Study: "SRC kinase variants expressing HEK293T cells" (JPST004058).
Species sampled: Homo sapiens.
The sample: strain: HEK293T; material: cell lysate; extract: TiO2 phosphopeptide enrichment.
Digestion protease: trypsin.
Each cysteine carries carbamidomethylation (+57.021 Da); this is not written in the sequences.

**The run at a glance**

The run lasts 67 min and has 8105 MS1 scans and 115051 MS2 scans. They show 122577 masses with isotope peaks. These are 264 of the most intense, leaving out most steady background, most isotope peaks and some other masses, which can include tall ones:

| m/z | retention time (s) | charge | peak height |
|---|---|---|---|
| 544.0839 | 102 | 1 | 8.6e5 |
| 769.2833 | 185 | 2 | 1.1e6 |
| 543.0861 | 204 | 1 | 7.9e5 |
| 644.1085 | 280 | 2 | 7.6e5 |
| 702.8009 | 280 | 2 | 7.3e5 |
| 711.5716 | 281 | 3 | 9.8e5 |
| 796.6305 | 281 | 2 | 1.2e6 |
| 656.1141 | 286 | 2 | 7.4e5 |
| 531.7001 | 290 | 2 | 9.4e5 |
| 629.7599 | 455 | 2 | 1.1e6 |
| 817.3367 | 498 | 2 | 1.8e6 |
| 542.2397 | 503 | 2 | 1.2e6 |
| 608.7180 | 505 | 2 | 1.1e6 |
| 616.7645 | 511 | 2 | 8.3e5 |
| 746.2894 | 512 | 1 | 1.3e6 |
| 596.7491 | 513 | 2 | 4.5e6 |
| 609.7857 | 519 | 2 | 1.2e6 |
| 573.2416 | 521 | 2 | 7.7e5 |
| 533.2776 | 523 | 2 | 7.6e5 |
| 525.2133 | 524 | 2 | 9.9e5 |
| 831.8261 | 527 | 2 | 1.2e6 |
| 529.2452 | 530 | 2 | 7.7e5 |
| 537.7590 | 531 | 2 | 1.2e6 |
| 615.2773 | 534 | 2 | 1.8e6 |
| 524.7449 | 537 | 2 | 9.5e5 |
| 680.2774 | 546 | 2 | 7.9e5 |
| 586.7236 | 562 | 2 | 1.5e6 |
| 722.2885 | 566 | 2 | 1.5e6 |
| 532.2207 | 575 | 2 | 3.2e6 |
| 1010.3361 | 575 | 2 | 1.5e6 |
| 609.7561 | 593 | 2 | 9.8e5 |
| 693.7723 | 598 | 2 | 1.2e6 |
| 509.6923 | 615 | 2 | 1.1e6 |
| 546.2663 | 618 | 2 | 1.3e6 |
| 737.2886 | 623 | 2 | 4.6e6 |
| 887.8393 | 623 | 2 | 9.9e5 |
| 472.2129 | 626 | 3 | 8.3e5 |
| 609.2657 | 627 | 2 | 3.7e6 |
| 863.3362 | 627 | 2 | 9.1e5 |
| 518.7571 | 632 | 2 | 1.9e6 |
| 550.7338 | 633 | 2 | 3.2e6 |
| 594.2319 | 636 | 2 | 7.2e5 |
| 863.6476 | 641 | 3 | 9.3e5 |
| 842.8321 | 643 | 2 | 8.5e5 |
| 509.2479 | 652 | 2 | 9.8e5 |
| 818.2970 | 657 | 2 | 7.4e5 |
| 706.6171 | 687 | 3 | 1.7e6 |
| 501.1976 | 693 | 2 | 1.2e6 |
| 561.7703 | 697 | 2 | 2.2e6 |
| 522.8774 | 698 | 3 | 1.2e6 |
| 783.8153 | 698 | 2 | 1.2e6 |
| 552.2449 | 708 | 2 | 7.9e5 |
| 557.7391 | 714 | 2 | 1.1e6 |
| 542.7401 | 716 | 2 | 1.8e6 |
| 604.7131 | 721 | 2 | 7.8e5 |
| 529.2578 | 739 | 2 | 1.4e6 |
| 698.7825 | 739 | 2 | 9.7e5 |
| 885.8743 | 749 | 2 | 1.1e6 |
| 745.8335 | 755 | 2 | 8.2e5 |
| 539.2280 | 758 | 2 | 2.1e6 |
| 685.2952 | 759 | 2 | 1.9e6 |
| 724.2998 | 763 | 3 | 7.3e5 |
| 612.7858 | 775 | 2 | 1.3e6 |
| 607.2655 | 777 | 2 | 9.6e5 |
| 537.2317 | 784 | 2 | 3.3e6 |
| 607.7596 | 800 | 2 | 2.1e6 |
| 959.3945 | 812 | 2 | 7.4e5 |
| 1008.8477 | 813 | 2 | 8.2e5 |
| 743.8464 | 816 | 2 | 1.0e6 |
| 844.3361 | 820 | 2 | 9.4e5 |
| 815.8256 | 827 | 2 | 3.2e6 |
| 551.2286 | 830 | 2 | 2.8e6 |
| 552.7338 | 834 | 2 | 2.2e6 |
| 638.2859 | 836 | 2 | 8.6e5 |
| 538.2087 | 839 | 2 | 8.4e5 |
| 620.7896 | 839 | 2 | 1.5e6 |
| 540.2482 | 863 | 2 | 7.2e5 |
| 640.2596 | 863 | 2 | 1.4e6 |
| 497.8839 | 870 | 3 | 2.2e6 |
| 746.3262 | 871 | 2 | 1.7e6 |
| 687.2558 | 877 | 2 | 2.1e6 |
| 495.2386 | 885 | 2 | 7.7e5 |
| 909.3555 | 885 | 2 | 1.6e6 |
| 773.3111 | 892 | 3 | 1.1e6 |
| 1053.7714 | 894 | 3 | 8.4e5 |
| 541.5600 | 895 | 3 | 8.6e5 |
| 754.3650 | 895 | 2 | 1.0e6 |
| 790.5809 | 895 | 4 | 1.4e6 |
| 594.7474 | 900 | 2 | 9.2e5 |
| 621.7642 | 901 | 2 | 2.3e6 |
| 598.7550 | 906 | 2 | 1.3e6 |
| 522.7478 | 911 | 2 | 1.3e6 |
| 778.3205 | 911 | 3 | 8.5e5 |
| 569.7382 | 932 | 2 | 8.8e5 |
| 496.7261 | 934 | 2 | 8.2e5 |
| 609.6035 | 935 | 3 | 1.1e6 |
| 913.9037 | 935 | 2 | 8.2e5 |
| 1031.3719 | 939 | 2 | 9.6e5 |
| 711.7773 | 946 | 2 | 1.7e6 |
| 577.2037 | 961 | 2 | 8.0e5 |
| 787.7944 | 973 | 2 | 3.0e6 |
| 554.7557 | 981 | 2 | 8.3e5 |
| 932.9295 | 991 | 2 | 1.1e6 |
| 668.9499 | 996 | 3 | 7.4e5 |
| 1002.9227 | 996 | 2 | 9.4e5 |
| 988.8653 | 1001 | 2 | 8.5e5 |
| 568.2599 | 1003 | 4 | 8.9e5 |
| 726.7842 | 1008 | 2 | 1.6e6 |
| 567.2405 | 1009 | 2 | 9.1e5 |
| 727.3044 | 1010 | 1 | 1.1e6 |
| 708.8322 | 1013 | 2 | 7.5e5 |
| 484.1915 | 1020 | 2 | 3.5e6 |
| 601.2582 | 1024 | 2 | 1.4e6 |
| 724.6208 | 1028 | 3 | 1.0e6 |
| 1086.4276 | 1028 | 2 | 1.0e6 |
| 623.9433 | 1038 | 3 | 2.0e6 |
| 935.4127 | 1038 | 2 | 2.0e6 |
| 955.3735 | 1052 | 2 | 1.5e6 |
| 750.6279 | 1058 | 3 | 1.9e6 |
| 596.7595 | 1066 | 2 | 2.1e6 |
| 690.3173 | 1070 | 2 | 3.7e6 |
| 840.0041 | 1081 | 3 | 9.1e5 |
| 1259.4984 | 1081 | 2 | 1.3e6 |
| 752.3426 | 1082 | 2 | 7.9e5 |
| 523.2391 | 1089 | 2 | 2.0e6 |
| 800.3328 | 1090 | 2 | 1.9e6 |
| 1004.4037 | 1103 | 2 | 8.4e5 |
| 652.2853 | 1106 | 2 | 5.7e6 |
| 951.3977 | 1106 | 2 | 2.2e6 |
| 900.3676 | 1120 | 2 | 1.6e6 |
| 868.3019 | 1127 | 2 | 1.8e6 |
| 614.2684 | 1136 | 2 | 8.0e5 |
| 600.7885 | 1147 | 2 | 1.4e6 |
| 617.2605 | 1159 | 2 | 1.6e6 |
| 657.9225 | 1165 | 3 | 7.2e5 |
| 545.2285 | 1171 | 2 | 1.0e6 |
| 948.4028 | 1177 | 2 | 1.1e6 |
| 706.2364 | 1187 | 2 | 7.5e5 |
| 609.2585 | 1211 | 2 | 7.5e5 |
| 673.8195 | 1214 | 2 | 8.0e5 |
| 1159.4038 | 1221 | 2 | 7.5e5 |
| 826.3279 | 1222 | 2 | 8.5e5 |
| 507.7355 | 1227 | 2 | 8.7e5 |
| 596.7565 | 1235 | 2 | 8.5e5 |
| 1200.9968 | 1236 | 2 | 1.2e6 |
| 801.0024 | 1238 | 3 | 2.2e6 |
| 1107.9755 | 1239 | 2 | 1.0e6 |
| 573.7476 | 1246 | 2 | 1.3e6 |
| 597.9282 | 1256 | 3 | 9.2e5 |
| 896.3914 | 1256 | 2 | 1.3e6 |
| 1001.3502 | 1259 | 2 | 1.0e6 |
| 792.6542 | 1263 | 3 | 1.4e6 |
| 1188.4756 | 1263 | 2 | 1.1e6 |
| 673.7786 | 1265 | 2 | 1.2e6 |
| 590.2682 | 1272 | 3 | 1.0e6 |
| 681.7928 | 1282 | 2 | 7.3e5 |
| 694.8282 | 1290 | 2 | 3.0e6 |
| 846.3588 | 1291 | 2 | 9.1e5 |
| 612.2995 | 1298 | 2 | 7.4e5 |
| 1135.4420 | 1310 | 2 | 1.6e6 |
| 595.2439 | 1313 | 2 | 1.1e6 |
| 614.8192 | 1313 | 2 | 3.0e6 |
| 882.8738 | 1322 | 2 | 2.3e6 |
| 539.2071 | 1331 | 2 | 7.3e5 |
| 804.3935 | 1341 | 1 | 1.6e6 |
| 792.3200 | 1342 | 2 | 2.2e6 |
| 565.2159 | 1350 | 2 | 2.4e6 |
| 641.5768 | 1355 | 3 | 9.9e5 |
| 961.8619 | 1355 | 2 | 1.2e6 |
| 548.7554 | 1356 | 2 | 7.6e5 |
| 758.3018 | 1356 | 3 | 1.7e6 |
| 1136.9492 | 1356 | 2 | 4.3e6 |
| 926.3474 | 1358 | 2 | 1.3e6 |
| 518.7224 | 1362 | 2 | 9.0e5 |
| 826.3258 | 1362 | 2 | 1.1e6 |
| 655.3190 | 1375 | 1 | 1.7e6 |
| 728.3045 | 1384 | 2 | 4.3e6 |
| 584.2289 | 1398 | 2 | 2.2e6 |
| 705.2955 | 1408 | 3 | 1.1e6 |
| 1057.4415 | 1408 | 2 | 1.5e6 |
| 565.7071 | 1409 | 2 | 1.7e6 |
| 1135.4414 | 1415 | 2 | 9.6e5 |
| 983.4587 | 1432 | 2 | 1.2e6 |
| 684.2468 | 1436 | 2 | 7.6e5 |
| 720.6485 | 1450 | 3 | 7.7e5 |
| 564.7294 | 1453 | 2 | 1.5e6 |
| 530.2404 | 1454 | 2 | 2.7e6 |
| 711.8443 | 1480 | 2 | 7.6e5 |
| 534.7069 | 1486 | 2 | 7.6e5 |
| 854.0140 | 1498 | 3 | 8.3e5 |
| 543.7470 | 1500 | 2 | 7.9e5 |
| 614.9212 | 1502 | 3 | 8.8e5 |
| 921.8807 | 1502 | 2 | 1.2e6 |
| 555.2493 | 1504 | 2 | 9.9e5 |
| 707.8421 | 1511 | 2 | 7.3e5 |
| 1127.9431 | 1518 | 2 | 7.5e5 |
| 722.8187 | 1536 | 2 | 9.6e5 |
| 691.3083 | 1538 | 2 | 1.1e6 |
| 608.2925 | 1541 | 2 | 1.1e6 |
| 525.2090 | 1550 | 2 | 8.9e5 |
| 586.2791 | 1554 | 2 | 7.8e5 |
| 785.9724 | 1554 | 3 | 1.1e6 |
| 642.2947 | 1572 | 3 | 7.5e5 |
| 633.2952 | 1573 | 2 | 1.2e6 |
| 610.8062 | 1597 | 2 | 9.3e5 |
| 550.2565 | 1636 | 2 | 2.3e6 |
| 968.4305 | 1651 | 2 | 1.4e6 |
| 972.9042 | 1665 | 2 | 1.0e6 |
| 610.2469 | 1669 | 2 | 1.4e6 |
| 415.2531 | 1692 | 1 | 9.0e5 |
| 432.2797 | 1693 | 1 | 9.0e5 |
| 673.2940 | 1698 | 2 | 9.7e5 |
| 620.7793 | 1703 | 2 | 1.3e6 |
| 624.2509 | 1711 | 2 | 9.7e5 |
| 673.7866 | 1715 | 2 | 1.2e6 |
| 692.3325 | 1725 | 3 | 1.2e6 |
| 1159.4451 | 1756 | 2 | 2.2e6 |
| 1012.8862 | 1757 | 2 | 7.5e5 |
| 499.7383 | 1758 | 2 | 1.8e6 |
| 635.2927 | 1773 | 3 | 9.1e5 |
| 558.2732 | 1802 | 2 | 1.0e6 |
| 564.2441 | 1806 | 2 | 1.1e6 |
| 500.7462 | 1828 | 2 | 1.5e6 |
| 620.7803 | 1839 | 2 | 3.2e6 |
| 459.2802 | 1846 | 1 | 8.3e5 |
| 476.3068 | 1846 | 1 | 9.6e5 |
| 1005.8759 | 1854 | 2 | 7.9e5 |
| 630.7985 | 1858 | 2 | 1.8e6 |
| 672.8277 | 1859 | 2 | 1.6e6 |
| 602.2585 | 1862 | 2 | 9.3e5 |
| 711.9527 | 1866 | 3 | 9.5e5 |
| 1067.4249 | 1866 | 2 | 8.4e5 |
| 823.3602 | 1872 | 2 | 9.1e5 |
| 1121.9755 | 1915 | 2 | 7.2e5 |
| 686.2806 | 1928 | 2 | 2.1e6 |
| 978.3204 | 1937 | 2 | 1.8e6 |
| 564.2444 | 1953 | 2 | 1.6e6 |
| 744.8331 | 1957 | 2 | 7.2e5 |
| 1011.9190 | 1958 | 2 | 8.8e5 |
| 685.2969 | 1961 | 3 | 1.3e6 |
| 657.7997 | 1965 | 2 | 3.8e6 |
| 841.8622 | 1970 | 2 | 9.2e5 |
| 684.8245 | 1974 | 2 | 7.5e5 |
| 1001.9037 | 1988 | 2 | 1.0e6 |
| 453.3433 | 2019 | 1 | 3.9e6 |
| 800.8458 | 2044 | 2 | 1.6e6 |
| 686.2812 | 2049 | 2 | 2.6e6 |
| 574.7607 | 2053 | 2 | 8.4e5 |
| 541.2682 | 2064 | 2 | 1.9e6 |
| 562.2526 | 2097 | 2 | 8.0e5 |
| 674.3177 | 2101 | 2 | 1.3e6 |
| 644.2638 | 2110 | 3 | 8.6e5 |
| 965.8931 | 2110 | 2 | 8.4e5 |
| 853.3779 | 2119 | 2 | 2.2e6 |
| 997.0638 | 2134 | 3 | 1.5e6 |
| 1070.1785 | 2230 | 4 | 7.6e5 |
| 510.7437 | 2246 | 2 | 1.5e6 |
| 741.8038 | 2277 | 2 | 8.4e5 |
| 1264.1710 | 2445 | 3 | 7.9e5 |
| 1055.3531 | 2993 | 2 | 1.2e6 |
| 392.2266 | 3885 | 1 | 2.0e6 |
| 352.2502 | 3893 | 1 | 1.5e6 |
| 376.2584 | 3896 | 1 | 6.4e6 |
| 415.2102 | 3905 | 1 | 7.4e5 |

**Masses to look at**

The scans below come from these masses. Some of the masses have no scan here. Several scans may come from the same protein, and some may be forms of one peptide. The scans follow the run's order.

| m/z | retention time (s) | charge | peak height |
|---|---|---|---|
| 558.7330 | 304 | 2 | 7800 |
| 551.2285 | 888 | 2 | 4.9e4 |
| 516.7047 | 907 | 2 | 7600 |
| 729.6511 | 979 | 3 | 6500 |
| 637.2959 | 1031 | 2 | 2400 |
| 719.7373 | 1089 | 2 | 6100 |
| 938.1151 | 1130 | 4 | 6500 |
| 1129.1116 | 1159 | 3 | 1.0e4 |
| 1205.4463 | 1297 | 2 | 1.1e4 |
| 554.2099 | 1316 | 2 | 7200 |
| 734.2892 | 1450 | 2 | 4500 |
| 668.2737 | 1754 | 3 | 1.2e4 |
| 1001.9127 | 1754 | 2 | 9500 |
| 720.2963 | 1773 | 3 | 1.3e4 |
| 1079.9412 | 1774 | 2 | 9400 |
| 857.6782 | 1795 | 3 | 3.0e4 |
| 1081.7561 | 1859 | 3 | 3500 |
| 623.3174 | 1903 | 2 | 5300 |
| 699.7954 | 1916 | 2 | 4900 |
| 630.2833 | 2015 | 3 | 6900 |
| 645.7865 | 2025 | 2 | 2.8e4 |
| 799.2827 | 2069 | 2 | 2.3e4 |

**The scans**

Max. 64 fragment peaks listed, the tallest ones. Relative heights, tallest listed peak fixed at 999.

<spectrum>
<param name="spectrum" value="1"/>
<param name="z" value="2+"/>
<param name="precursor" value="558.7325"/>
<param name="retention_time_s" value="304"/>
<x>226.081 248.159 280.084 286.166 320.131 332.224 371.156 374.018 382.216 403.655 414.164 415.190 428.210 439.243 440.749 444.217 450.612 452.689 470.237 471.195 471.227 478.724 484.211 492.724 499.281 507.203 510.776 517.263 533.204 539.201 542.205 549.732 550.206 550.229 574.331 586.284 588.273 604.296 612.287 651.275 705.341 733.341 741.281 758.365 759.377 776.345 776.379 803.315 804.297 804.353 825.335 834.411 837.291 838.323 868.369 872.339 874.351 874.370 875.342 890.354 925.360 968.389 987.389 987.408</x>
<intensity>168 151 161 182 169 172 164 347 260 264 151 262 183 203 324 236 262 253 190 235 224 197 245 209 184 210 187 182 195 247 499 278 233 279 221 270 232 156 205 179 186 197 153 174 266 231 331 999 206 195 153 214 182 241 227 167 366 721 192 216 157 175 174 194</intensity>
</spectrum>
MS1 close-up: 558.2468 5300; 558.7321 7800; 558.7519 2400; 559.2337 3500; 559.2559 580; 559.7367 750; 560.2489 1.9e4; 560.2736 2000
Candidate peptides:
* NQATSATS[+79.9663]EK | low
* NQATSAT[+79.9663]SEK | very low
* NQATS[+79.9663]ATSEK | very low
Protein: Centrosomal protein of 170 kDa (CEP170, Q5SW79)
What each peak is, taking the likeliest candidate: 226.081 is b2-NH3 | 415.190 is b4 | 484.211 is b5-H2O | 517.263 is y5-H3PO4 | 549.732 is p-H2O++ | 550.229 is p-NH3++ | 604.296 is y6-H3PO4 | 705.341 is y7-H3PO4 | 776.379 is y8-H3PO4 | 803.315 is y7 | 874.351 is y8

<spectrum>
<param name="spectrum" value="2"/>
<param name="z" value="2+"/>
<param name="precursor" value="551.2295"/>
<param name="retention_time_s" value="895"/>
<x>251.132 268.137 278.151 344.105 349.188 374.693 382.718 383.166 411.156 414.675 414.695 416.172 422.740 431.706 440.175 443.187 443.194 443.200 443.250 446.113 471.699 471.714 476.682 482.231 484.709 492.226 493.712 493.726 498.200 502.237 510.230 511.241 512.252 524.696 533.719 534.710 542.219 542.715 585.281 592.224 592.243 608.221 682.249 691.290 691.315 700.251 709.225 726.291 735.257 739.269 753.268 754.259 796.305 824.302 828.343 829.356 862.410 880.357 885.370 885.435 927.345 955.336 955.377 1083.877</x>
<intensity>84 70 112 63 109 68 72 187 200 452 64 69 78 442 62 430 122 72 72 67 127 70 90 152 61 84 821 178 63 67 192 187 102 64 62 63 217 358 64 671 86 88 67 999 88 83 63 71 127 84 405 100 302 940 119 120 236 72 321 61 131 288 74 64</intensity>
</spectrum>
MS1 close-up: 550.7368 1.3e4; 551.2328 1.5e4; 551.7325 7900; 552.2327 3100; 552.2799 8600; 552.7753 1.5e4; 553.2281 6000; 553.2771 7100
Candidate peptides:
* DTGHVY[+79.9663]AMK | very high
Protein: Serine/threonine-protein kinase 38 (STK38, Q15208)
What each peak is: 278.151 is y2 | 349.188 is y3 | 383.166 is a4 | 411.156 is b4 | 414.675 is y6++ | 443.187 is y7++ | 446.113 is internal Y[+79.9663]AM | 482.231 is a5 | 484.709 is y8-H2O++ | 492.226 is b5-H2O | 493.712 is y8++ | 502.237 is p-H3PO4++ | 510.230 is b5 | 542.219 is p-H2O++ | 542.715 is p-NH3++ | 592.224 is y4 | 691.290 is y5 | 735.257 is b6-H2O | 753.268 is b6 | 796.305 is a7 | 824.302 is b7 | 828.343 is y6 | 885.370 is y7 | 927.345 is a8 | 955.336 is b8

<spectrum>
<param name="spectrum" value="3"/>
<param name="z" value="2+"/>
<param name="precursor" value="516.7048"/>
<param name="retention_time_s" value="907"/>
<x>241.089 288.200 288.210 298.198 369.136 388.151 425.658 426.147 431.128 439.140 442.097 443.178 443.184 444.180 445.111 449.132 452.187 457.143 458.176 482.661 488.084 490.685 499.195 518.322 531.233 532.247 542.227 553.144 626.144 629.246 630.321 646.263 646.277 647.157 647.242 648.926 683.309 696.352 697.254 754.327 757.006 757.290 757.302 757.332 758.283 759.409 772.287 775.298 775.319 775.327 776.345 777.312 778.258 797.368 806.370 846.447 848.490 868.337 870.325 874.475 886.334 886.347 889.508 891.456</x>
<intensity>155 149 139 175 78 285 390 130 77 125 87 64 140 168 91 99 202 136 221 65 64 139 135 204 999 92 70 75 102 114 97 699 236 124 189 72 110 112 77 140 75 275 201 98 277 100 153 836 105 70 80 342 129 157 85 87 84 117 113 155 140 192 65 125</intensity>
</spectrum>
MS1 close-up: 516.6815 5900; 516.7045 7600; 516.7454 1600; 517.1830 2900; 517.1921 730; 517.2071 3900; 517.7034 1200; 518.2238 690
Candidate peptides:
* EQEDY[+79.9663]IR | very high
Protein: Centrosomal protein of 170 kDa (CEP170, Q5SW79) (or a close relative)
What each peak is: 288.200 is y2 | 369.136 is b3-H2O | 388.151 is y5++ | 443.178 is y6-H2O++ | 452.187 is y6++ | 531.233 is y3 | 646.263 is y4 | 757.290 is y5-H2O | 758.283 is y5-NH3 | 775.298 is y5 | 886.334 is y6-NH3

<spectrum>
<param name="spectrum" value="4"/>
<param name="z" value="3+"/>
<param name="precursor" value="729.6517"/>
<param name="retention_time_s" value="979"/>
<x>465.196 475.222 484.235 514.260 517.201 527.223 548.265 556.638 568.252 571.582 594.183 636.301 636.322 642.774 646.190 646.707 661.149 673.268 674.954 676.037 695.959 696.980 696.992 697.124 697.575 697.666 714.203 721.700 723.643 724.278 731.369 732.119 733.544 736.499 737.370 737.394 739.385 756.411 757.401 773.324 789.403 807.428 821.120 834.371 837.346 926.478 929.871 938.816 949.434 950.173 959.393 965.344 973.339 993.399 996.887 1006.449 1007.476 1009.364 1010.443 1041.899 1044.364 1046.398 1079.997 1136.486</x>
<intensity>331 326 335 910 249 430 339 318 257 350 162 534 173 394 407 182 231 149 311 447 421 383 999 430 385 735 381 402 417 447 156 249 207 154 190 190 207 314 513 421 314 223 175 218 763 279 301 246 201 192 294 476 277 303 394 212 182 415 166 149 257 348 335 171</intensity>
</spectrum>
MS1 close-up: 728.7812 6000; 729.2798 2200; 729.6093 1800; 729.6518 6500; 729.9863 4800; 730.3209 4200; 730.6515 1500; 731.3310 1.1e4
Candidate peptides:
* LREDNKT[+79.9663]DEGPDTPSYNR | high
Protein: Centrosomal protein of 170 kDa (CEP170, Q5SW79)
What each peak is: 475.222 is y8++ | 514.260 is b4 | 568.252 is y10++ | 636.301 is y5 | 696.992 is p-H3PO4+++ | 723.643 is p-H2O+++ | 737.370 is y6 | 739.385 is b6-NH3 | 756.411 is b6 | 834.371 is y7-H2O | 837.346 is y14++ | 949.434 is y8 | 959.393 is y16++ | 1006.449 is y9

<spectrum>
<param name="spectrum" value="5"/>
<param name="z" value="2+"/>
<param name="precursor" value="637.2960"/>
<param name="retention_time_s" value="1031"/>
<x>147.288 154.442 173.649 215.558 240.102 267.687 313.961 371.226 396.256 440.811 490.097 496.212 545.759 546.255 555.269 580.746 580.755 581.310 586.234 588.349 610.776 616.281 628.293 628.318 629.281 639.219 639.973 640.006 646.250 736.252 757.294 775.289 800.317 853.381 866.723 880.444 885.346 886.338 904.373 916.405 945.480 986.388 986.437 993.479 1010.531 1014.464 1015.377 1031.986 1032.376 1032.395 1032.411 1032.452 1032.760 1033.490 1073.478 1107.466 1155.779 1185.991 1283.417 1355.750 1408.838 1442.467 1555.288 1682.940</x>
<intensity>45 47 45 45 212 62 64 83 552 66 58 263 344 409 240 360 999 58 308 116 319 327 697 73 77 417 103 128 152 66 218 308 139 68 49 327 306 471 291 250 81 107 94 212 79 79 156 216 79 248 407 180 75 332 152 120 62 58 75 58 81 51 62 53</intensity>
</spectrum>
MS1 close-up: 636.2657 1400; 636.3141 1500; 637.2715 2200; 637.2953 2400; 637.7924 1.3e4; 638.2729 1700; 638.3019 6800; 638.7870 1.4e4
Candidate peptides:
* IKEQEDY[+79.9663]IR | very high
Protein: Centrosomal protein of 170 kDa (CEP170, Q5SW79) (or a close relative)
What each peak is: 371.226 is b3 | 580.755 is y8++ | 628.293 is p-H2O++ | 628.318 is b5 | 646.250 is y4 | 757.294 is y5-H2O | 775.289 is y5 | 885.346 is y6-H2O | 886.338 is y6-NH3 | 986.388 is b7 | 1015.377 is y7-NH3 | 1032.411 is y7

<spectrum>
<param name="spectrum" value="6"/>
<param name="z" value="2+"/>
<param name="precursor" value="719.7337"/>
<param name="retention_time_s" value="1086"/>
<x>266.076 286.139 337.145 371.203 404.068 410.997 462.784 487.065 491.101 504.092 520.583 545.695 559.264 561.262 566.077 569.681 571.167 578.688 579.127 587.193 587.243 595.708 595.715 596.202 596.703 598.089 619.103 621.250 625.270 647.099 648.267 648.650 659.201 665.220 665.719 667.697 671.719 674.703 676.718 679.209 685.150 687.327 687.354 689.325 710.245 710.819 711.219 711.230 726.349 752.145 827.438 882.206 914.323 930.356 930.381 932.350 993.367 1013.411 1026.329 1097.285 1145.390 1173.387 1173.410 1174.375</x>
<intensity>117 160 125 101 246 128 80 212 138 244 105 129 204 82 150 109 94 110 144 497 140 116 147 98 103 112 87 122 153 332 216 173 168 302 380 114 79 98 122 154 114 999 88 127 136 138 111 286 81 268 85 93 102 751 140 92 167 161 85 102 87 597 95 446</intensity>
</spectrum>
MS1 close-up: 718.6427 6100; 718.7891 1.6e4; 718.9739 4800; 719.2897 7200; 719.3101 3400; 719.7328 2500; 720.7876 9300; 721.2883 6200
Candidate peptides:
* RVDGMQY[+79.9663]Y[+79.9663]CS | very high
Protein: Putative E3 ubiquitin-protein ligase UBR7 (UBR7, Q8N806)
What each peak is: 266.076 is y2 | 371.203 is b3 | 491.101 is y3-H2O | 559.264 is b5 | 578.688 is b8-NH3++ | 587.193 is b8++ | 647.099 is internal Y[+79.9663]Y[+79.9663]C | 687.327 is b6 | 711.219 is p-NH3++ | 752.145 is y4 | 930.356 is b7 | 1145.390 is a8 | 1173.387 is b8

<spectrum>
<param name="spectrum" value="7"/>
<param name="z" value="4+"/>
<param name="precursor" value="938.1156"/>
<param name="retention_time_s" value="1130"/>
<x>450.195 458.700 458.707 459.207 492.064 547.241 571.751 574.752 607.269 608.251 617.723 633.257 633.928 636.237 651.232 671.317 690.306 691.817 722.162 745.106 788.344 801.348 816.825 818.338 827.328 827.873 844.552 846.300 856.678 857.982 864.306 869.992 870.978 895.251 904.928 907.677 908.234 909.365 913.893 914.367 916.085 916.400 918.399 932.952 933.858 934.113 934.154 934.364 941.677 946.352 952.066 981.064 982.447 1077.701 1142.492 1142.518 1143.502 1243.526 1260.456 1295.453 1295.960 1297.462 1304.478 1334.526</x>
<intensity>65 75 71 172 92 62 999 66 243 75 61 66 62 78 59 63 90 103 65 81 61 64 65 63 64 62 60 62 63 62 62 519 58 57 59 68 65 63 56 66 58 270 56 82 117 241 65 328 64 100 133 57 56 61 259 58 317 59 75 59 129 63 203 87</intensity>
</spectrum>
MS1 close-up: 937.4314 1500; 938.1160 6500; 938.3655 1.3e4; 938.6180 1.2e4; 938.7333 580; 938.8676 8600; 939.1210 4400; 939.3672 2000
Candidate peptides: unknown

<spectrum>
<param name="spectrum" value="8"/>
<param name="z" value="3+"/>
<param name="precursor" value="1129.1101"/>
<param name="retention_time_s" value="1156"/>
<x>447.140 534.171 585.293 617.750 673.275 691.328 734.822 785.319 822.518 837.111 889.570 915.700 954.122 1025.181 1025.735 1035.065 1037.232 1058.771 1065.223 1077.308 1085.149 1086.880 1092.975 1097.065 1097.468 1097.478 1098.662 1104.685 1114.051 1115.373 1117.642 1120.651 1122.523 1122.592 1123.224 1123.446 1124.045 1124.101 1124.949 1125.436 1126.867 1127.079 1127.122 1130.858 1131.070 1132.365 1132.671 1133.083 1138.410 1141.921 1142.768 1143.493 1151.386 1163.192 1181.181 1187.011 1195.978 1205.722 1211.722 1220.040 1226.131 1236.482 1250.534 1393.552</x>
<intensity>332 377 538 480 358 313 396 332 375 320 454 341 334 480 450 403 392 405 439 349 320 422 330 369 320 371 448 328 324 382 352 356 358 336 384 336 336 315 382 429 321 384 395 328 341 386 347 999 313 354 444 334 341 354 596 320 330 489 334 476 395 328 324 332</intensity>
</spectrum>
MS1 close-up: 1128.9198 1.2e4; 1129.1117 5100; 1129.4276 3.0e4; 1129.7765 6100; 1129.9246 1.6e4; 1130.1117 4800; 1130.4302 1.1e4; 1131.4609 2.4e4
Candidate peptides:
* SDDESPSTSSGSS[+79.9663]DADQRDPAAPEPEEQEER | very low
* SDDESPSTSS[+79.9663]GSSDADQRDPAAPEPEEQEER | very low
* SDDESPSTSSGS[+79.9663]SDADQRDPAAPEPEEQEER | very low
* SDDESPSTS[+79.9663]SGSSDADQRDPAAPEPEEQEER | very low
Protein: Ubiquitin-conjugating enzyme E2 E3 (UBE2E3, Q969T4), if the peptide is right
What each peak is, taking the likeliest candidate: 447.140 is b4 | 534.171 is b5 | 673.275 is y5-NH3 | 691.328 is y12++ | 1086.880 is b21++ | 1123.446 is p-NH3+++ | 1124.949 is y19++

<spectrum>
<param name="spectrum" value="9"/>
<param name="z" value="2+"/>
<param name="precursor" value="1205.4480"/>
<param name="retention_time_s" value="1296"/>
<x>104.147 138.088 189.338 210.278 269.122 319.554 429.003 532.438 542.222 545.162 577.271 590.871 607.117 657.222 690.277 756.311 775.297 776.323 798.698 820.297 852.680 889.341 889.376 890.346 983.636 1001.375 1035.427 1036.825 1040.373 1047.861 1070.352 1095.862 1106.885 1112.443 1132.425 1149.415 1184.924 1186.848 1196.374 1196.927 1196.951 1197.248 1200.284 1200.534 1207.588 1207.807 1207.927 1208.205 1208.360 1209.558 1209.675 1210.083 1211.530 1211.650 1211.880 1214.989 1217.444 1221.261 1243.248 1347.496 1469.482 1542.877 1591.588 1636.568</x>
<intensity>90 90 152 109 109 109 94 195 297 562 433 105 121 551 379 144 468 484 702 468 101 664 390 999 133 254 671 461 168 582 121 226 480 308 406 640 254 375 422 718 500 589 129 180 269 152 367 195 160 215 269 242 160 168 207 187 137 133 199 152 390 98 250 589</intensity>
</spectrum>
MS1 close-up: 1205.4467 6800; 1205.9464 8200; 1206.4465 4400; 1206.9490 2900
Candidate peptides:
* SIDDEDVDENEDDVY[+79.9663]GNSSGR | high
Protein: Sorting nexin-29 (SNX29, Q8TEQ0) (or a close relative)
What each peak is: 577.271 is y6 | 756.311 is b7-H2O | 820.297 is y7 | 889.341 is b8 | 1047.861 is y18++ | 1132.425 is b10 | 1149.415 is y10 | 1196.927 is p-NH3++ | 1636.568 is y14

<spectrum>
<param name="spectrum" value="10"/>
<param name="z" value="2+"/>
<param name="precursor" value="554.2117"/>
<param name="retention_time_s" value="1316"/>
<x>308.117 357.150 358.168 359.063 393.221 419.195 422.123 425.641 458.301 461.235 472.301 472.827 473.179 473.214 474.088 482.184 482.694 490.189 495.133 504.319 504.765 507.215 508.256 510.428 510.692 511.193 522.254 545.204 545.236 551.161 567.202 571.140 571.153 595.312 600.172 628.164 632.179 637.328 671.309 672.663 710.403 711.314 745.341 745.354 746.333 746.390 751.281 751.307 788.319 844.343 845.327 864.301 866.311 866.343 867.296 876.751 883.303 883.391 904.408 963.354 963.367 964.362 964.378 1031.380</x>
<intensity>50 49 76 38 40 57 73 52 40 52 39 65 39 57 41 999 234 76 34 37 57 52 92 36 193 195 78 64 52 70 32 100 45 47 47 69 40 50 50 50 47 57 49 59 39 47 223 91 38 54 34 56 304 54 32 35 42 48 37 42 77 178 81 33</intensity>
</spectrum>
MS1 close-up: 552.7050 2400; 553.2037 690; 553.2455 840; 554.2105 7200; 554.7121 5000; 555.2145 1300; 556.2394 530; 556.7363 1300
Candidate peptides:
* SGPDY[+79.9663]DFAR | very high
Protein: Required for excision 1-B domain-containing protein (REX1BD, Q96EN9)
What each peak is: 393.221 is y3 | 473.179 is y7-H2O++ | 474.088 is internal DY[+79.9663]D | 482.184 is y7++ | 508.256 is y4 | 510.692 is y8++ | 511.193 is y8++ M+1 | 545.204 is p-H2O++ | 600.172 is b5 | 751.281 is y5 | 866.311 is y6 | 963.367 is y7 | 964.378 is y7 M+1

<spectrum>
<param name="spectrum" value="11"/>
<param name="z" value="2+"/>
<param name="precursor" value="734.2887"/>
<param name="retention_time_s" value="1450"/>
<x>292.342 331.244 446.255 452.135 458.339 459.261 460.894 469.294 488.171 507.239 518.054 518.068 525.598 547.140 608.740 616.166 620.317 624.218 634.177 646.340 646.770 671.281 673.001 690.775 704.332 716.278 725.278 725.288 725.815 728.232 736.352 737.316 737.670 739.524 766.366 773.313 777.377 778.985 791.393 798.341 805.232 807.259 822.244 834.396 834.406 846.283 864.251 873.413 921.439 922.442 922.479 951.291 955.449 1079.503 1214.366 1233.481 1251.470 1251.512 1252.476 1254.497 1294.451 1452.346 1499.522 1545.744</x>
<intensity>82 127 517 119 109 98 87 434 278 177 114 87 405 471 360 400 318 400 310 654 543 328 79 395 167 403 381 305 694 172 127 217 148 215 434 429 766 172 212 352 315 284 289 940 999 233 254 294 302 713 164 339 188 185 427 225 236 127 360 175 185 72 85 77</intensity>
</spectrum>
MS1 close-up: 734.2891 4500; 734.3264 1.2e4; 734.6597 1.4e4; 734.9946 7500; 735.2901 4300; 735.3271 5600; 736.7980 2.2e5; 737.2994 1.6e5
Candidate peptides:
* SEY[+79.9663]SSGMEADIAK | very high
Protein: ATP-dependent DNA helicase DDX31 (DDX31, Q9H8H2)
What each peak is: 446.255 is y4 | 547.140 is b4 | 616.166 is b5-H2O | 634.177 is b5 | 646.340 is y6 | 690.775 is y12++ | 725.288 is p-H2O++ | 777.377 is y7 | 822.244 is b7 | 834.406 is y8 | 921.439 is y9 | 951.291 is b8 | 1233.481 is y11-H2O | 1251.512 is y11

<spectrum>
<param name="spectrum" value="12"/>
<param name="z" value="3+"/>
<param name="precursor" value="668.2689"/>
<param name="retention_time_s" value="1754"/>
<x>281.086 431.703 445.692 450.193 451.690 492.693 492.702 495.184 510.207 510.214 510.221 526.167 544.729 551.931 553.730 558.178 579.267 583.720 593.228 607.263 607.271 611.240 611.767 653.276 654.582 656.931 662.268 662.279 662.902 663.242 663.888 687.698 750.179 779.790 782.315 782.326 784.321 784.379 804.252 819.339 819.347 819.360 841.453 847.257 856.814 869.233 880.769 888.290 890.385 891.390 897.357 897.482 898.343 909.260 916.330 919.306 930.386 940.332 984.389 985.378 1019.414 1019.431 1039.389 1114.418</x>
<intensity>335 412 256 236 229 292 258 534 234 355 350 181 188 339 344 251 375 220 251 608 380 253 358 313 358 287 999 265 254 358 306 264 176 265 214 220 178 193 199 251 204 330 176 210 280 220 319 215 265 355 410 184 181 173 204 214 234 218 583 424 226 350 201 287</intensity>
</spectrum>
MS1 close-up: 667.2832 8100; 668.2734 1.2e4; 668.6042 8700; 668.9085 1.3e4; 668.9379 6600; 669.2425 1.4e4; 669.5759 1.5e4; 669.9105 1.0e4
Candidate peptides:
* IY[+79.9663]HLPDAESDEDEDFK | high
Protein: Septin-2 (SEPTIN2, Q15019)
What each peak is: 445.692 is b7++ | 492.693 is y8++ | 510.214 is b8++ | 544.729 is b9-H2O++ | 553.730 is b9++ | 579.267 is a4 | 583.720 is y10-H2O++ | 607.263 is b4 | 611.240 is b10++ | 653.276 is y5 | 662.268 is p-H2O+++ | 782.326 is y6 | 819.347 is b6 | 890.385 is b7 | 897.357 is y7 | 984.389 is y8 | 1019.431 is b8

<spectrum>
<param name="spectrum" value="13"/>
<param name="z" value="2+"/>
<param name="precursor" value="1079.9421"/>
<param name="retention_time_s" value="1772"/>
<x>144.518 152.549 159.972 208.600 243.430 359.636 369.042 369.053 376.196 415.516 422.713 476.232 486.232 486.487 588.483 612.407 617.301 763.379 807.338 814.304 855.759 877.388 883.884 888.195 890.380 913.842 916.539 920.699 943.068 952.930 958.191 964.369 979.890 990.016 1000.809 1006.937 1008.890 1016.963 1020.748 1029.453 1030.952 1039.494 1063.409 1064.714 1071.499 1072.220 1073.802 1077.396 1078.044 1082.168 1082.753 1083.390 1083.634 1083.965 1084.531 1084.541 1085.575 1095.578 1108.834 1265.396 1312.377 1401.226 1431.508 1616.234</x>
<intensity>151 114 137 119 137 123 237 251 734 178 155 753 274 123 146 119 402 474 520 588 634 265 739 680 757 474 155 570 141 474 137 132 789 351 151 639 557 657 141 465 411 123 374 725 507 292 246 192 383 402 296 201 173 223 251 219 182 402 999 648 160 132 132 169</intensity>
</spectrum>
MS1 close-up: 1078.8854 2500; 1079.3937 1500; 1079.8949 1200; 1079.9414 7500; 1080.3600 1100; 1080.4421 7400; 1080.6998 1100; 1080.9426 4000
Candidate peptides:
* RFPTDY[+79.9663]ASTSEDEFGSNR | very low
* RFPTDYASTS[+79.9663]EDEFGSNR | very low
* RFPTDYAS[+79.9663]TSEDEFGSNR | very low
Protein: Centrosomal protein of 170 kDa (CEP170, Q5SW79), if the peptide is right
What each peak is, taking the likeliest candidate: 376.196 is y3 | 617.301 is b5 | 807.338 is y7-NH3 | 1030.952 is p-H3PO4++

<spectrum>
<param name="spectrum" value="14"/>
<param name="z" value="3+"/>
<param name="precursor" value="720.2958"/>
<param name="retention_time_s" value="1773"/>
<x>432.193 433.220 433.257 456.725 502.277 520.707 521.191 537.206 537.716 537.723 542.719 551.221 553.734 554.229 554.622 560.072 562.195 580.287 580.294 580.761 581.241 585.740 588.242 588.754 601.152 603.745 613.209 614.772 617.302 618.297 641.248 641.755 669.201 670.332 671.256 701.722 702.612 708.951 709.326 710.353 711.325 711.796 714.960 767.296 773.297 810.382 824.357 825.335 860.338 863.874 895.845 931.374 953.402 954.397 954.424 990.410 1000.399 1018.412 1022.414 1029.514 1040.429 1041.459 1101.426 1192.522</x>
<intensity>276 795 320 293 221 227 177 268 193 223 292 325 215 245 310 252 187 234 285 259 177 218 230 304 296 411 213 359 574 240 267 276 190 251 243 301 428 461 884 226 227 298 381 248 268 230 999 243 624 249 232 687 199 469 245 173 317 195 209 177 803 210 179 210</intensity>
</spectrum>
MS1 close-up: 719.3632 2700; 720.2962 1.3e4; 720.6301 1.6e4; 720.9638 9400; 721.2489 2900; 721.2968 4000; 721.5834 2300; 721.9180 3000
Candidate peptides:
* RFPTDY[+79.9663]ASTSEDEFGSNR | very high
Protein: Centrosomal protein of 170 kDa (CEP170, Q5SW79)
What each peak is: 433.220 is y4 | 502.277 is b4 | 521.191 is internal EDEF | 551.221 is b9-H2O++ | 580.287 is y5 | 603.745 is b10++ | 617.302 is b5 | 641.755 is y12-NH3++ | 709.326 is y6 | 824.357 is y7 | 860.338 is b6 | 931.374 is b7 | 953.402 is y8 | 990.410 is a8 | 1000.399 is b8-H2O | 1018.412 is b8 | 1022.414 is y9-H2O | 1040.429 is y9 | 1101.426 is b9-H2O

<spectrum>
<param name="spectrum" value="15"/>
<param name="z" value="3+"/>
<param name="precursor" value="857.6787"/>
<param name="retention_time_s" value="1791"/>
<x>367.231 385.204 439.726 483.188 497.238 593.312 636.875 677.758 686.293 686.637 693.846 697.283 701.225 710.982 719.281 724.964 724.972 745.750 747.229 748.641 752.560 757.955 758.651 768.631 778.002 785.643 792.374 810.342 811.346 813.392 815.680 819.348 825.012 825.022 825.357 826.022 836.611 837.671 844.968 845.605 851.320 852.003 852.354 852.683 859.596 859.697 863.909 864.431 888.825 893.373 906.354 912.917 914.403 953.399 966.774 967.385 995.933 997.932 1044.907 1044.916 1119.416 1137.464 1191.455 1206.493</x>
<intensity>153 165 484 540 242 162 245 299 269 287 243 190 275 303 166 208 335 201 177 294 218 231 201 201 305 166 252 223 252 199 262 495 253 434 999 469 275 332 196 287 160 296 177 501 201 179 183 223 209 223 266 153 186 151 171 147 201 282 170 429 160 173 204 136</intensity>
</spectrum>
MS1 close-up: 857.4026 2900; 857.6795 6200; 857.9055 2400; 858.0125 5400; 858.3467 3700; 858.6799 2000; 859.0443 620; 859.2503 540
Candidate peptides:
* LSTT[+79.9663]PS[+79.9663]PTSS[+79.9663]LHEDGVEDFRR | very low
* LSTT[+79.9663]PS[+79.9663]PTS[+79.9663]SLHEDGVEDFRR | very low
* LS[+79.9663]TTPS[+79.9663]PTSS[+79.9663]LHEDGVEDFRR | very low
* LS[+79.9663]TTPS[+79.9663]PTS[+79.9663]SLHEDGVEDFRR | very low
Protein: TOX high mobility group box family member 4 (TOX4, O94842), if the peptide is right
What each peak is, taking the likeliest candidate: 385.204 is b4-H3PO4 | 439.726 is y7++ | 483.188 is b4 | 497.238 is y8++ | 593.312 is y4 | 747.229 is b6 | 825.022 is p-H3PO4+++ | 825.357 is p-H3PO4+++ M+1 | 852.003 is p-NH3+++ | 863.909 is y15-H3PO4++ | 995.933 is y17-H3PO4++ | 1044.916 is y17++

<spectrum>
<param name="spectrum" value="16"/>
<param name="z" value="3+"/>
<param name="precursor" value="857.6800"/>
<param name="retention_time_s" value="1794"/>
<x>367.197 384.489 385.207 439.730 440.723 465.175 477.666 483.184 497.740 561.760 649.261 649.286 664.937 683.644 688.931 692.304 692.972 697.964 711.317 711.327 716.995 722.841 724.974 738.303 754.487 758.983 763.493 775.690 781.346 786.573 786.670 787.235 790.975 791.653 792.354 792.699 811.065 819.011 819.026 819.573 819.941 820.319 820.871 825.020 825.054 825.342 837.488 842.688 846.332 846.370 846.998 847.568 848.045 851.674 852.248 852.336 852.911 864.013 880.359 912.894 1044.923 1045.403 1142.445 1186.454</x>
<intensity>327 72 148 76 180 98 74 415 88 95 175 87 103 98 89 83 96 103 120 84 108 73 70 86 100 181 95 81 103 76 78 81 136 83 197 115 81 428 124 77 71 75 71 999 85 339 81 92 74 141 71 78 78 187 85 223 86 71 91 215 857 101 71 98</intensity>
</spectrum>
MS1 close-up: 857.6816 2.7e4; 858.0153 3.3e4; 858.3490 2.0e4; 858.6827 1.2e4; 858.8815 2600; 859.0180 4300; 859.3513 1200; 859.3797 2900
Candidate peptides:
* LSTT[+79.9663]PS[+79.9663]PTSS[+79.9663]LHEDGVEDFRR | very low
* LSTT[+79.9663]PS[+79.9663]PTS[+79.9663]SLHEDGVEDFRR | very low
* LS[+79.9663]TTPS[+79.9663]PTSS[+79.9663]LHEDGVEDFRR | very low
* LS[+79.9663]TTPS[+79.9663]PTS[+79.9663]SLHEDGVEDFRR | very low
Protein: TOX high mobility group box family member 4 (TOX4, O94842), if the peptide is right
What each peak is, taking the likeliest candidate: 385.207 is b4-H3PO4 | 439.730 is y7++ | 465.175 is b4-H2O | 483.184 is b4 | 561.760 is y9++ | 649.261 is b6-H3PO4 | 790.975 is y19+++ | 825.020 is p-H3PO4+++ | 851.674 is p-H2O+++ | 912.894 is y15++ | 1044.923 is y17++

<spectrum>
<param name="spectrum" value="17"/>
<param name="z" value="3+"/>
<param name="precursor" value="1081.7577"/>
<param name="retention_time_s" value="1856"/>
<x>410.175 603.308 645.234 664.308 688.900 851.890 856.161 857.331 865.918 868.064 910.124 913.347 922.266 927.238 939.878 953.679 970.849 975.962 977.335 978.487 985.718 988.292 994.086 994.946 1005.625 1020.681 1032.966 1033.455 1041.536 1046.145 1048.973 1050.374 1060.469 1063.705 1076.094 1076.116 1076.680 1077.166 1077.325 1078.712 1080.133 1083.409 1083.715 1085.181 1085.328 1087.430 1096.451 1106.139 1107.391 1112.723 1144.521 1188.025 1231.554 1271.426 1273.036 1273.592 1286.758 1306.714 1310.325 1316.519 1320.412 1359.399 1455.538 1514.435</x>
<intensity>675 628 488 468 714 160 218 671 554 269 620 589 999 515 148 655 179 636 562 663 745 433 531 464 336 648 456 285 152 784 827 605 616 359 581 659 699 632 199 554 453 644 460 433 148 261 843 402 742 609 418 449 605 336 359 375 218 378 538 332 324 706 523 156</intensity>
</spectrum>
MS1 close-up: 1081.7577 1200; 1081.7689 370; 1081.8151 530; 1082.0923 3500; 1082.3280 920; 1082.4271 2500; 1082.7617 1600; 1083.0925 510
Candidate peptides:
* DNDDDQS[+79.9663]DKGTY[+79.9663]TIELENPNSEEVEAR | low
* DNDDDQS[+79.9663]DKGTYT[+79.9663]IELENPNSEEVEAR | very low
Protein: Centrosomal protein of 170 kDa (CEP170, Q5SW79), if the peptide is right
What each peak is, taking the likeliest candidate: 603.308 is y5 | 977.335 is b16-NH3++ | 1050.374 is b17++ | 1107.391 is b18++ | 1144.521 is y10 | 1514.435 is b12

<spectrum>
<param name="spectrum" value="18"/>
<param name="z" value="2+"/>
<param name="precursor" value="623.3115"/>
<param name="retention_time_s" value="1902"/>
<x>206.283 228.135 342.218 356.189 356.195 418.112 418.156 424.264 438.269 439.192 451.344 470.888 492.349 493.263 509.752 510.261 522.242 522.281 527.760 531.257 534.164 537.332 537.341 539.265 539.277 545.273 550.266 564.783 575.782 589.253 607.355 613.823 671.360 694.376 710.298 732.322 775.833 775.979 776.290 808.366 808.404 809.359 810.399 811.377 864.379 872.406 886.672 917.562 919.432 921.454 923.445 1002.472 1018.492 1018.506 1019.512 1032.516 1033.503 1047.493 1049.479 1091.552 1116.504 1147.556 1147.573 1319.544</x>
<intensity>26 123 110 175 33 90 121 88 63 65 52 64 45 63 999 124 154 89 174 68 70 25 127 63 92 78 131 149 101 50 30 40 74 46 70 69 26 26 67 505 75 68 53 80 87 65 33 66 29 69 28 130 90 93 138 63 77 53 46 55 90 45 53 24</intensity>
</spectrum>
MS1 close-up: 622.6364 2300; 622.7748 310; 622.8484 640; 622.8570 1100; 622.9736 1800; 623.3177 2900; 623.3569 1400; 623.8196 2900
Candidate peptides: no peptide assigned

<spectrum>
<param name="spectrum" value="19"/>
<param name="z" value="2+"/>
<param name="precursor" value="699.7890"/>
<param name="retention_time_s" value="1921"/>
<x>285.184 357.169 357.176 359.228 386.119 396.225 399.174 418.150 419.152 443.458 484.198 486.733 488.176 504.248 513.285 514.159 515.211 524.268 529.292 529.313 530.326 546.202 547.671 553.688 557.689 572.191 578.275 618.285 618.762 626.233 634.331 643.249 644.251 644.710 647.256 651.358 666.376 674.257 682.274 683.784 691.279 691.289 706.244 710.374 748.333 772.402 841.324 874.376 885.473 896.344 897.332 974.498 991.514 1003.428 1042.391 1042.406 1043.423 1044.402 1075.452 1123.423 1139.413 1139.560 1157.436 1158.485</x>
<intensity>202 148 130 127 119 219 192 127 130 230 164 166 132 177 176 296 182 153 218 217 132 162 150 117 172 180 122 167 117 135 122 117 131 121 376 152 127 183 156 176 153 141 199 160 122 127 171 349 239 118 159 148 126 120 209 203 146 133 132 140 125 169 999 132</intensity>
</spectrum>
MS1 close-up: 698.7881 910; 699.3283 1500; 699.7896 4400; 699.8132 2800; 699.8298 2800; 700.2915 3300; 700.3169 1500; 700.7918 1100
Candidate peptides:
* IQDFNDTFY[+79.9663]R | very high
Protein: NEDD8-activating enzyme E1 catalytic subunit (UBA3, Q8TBC4)
What each peak is: 357.176 is b3 | 418.150 is y2 | 504.248 is b4 | 618.285 is b5 | 643.249 is y9++ | 691.279 is p-NH3++ | 1042.406 is y7 | 1139.413 is y8-H2O | 1157.436 is y8

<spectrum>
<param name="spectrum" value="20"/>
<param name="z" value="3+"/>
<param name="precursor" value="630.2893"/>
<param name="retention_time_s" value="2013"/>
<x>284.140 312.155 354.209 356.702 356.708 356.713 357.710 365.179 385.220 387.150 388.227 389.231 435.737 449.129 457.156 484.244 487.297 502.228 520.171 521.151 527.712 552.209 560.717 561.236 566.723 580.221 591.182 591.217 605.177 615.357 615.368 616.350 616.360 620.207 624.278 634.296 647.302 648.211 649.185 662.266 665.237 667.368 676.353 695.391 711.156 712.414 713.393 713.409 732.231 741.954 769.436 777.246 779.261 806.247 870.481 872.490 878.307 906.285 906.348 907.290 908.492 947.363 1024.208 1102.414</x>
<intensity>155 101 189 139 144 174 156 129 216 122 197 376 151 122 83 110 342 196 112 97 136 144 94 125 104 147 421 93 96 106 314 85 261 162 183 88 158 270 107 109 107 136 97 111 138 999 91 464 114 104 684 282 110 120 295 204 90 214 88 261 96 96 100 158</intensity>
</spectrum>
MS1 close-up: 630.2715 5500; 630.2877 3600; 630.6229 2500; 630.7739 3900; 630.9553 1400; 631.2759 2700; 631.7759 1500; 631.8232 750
Candidate peptides:
* FY[+79.9663]EAGEELTGPGAVAAAR | very high
Protein: Probable fibrosin-1 (FBRS, Q9HAH7)
What each peak is: 356.708 is y8++ | 385.220 is y9++ | 387.150 is internal EAGE | 388.227 is y4 | 435.737 is y10++ | 487.297 is y5 | 591.182 is b4 | 615.357 is y7 | 620.207 is a5 | 624.278 is p-H2O+++ | 648.211 is b5 | 676.353 is y15-H2O++ | 695.391 is y8-NH3 | 712.414 is y8 | 769.436 is y9 | 777.246 is b6 | 870.481 is y10 | 906.285 is b7 | 1102.414 is b9-H2O

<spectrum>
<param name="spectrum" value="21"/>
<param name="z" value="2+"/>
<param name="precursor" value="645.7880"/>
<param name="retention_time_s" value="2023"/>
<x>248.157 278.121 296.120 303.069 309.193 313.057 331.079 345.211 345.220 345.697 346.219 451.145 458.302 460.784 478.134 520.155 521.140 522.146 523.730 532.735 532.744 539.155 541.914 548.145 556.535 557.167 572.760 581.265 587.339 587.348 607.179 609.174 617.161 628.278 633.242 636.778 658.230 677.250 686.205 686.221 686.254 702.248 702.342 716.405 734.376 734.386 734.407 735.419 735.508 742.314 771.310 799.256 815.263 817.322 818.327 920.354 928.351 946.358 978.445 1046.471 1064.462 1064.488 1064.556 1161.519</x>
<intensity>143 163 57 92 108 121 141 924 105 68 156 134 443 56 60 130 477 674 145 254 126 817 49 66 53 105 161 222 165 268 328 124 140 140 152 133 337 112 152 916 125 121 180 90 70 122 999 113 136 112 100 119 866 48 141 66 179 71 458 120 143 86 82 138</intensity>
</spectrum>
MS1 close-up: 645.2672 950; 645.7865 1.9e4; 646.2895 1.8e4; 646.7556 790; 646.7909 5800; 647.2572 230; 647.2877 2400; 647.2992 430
Candidate peptides:
* EPSY[+79.9663]FEIPTK | very high
Protein: Centrosomal protein of 170 kDa (CEP170, Q5SW79) (or a close relative)
What each peak is: 248.157 is y2 | 296.120 is b3-H2O | 345.211 is y3 | 458.302 is y4 | 478.134 is internal SY[+79.9663]F | 523.730 is y8-H2O++ | 532.735 is y8++ | 539.155 is b4-H2O | 557.167 is b4 | 572.760 is y9-NH3++ | 581.265 is y9++ | 587.339 is y5 | 607.179 is internal SY[+79.9663]FE | 636.778 is p-H2O++ | 686.221 is b5-H2O | 716.405 is y6-H2O | 734.407 is y6 | 815.263 is b6-H2O | 928.351 is b7-H2O | 946.358 is b7 | 1046.471 is y8-H2O | 1064.462 is y8 | 1161.519 is y9

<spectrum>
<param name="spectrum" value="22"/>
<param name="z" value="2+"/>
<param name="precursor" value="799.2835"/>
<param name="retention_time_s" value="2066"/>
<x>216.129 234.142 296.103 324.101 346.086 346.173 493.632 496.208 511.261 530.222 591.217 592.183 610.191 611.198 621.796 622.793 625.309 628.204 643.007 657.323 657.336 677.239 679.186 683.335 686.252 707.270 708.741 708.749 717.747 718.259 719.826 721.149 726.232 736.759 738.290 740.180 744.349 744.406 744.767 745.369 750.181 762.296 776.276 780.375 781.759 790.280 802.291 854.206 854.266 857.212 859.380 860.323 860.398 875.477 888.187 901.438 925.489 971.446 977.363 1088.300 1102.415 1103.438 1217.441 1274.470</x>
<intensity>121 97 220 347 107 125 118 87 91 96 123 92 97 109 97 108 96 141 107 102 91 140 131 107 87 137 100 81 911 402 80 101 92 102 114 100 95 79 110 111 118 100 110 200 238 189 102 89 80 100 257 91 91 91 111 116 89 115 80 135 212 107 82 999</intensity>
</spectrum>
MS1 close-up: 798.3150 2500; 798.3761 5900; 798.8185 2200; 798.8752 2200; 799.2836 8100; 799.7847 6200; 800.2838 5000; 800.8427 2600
Candidate peptides:
* YCGDY[+79.9663]DSFFESK | very high
Protein: SH3 domain-binding glutamic acid-rich-like protein 2 (SH3BGRL2, Q9UJC5)
What each peak is: 234.142 is y2 | 296.103 is a2 | 324.101 is b2 | 657.323 is y5 | 708.741 is y11-H2O++ | 717.747 is y11++ | 744.349 is y6 | 790.280 is p-H2O++ | 854.206 is b6 | 859.380 is y7 | 1088.300 is b8 | 1102.415 is y8 | 1217.441 is y9 | 1274.470 is y10

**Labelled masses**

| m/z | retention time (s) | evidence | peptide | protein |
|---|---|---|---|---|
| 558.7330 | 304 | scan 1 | NQATSATS[+79.9663]EK (site uncertain) | CEP170 |
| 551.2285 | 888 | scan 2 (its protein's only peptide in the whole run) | DTGHVY[+79.9663]AMK | STK38 (rests on one peptide) |
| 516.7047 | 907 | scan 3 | EQEDY[+79.9663]IR | CEP170 (or a close relative) |
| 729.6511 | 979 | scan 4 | LREDNKT[+79.9663]DEGPDTPSYNR | CEP170 |
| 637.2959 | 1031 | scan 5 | IKEQEDY[+79.9663]IR | CEP170 (or a close relative) |
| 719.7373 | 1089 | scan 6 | RVDGMQY[+79.9663]Y[+79.9663]CS | UBR7 |
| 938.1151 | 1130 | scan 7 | unknown | - |
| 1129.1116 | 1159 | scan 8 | SDDESPSTSSGSS[+79.9663]DADQRDPAAPEPEEQEER (only a guess) | UBE2E3, if the peptide is right |
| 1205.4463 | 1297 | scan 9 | SIDDEDVDENEDDVY[+79.9663]GNSSGR | SNX29 (or a close relative) |
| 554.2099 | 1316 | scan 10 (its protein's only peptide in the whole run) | SGPDY[+79.9663]DFAR | REX1BD (rests on one peptide) |
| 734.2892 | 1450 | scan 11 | SEY[+79.9663]SSGMEADIAK | DDX31 |
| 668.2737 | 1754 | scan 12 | IY[+79.9663]HLPDAESDEDEDFK | SEPTIN2 |
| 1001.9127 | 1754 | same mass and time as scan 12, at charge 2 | IY[+79.9663]HLPDAESDEDEDFK | SEPTIN2 |
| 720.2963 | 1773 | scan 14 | RFPTDY[+79.9663]ASTSEDEFGSNR | CEP170 |
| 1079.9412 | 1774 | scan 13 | RFPTDY[+79.9663]ASTSEDEFGSNR (only a guess) | CEP170, if the peptide is right |
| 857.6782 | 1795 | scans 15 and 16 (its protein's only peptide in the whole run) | LSTT[+79.9663]PS[+79.9663]PTSS[+79.9663]LHEDGVEDFRR (only a guess) | TOX4, if the peptide is right (rests on one peptide) |
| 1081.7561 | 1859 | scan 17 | DNDDDQS[+79.9663]DKGTY[+79.9663]TIELENPNSEEVEAR (only a guess) | CEP170, if the peptide is right |
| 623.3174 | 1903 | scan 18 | unknown | - |
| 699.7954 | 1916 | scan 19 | IQDFNDTFY[+79.9663]R | UBA3 |
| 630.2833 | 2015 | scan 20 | FY[+79.9663]EAGEELTGPGAVAAAR | FBRS |
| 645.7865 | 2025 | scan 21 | EPSY[+79.9663]FEIPTK | CEP170 (or a close relative) |
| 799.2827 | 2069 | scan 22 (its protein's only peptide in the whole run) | YCGDY[+79.9663]DSFFESK | SH3BGRL2 (rests on one peptide) |

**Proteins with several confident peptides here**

- Scans 1, 3, 4, 5, 14 and 21: 6 peptides of Centrosomal protein of 170 kDa (CEP170, Q5SW79). These scans cover residues 237-246, 481-490, 908-925, 1232-1249 and 1285-1293 of its 1584 residues. 3 of the peptides could also come from a close relative. Scans 13 and 17 may belong here too.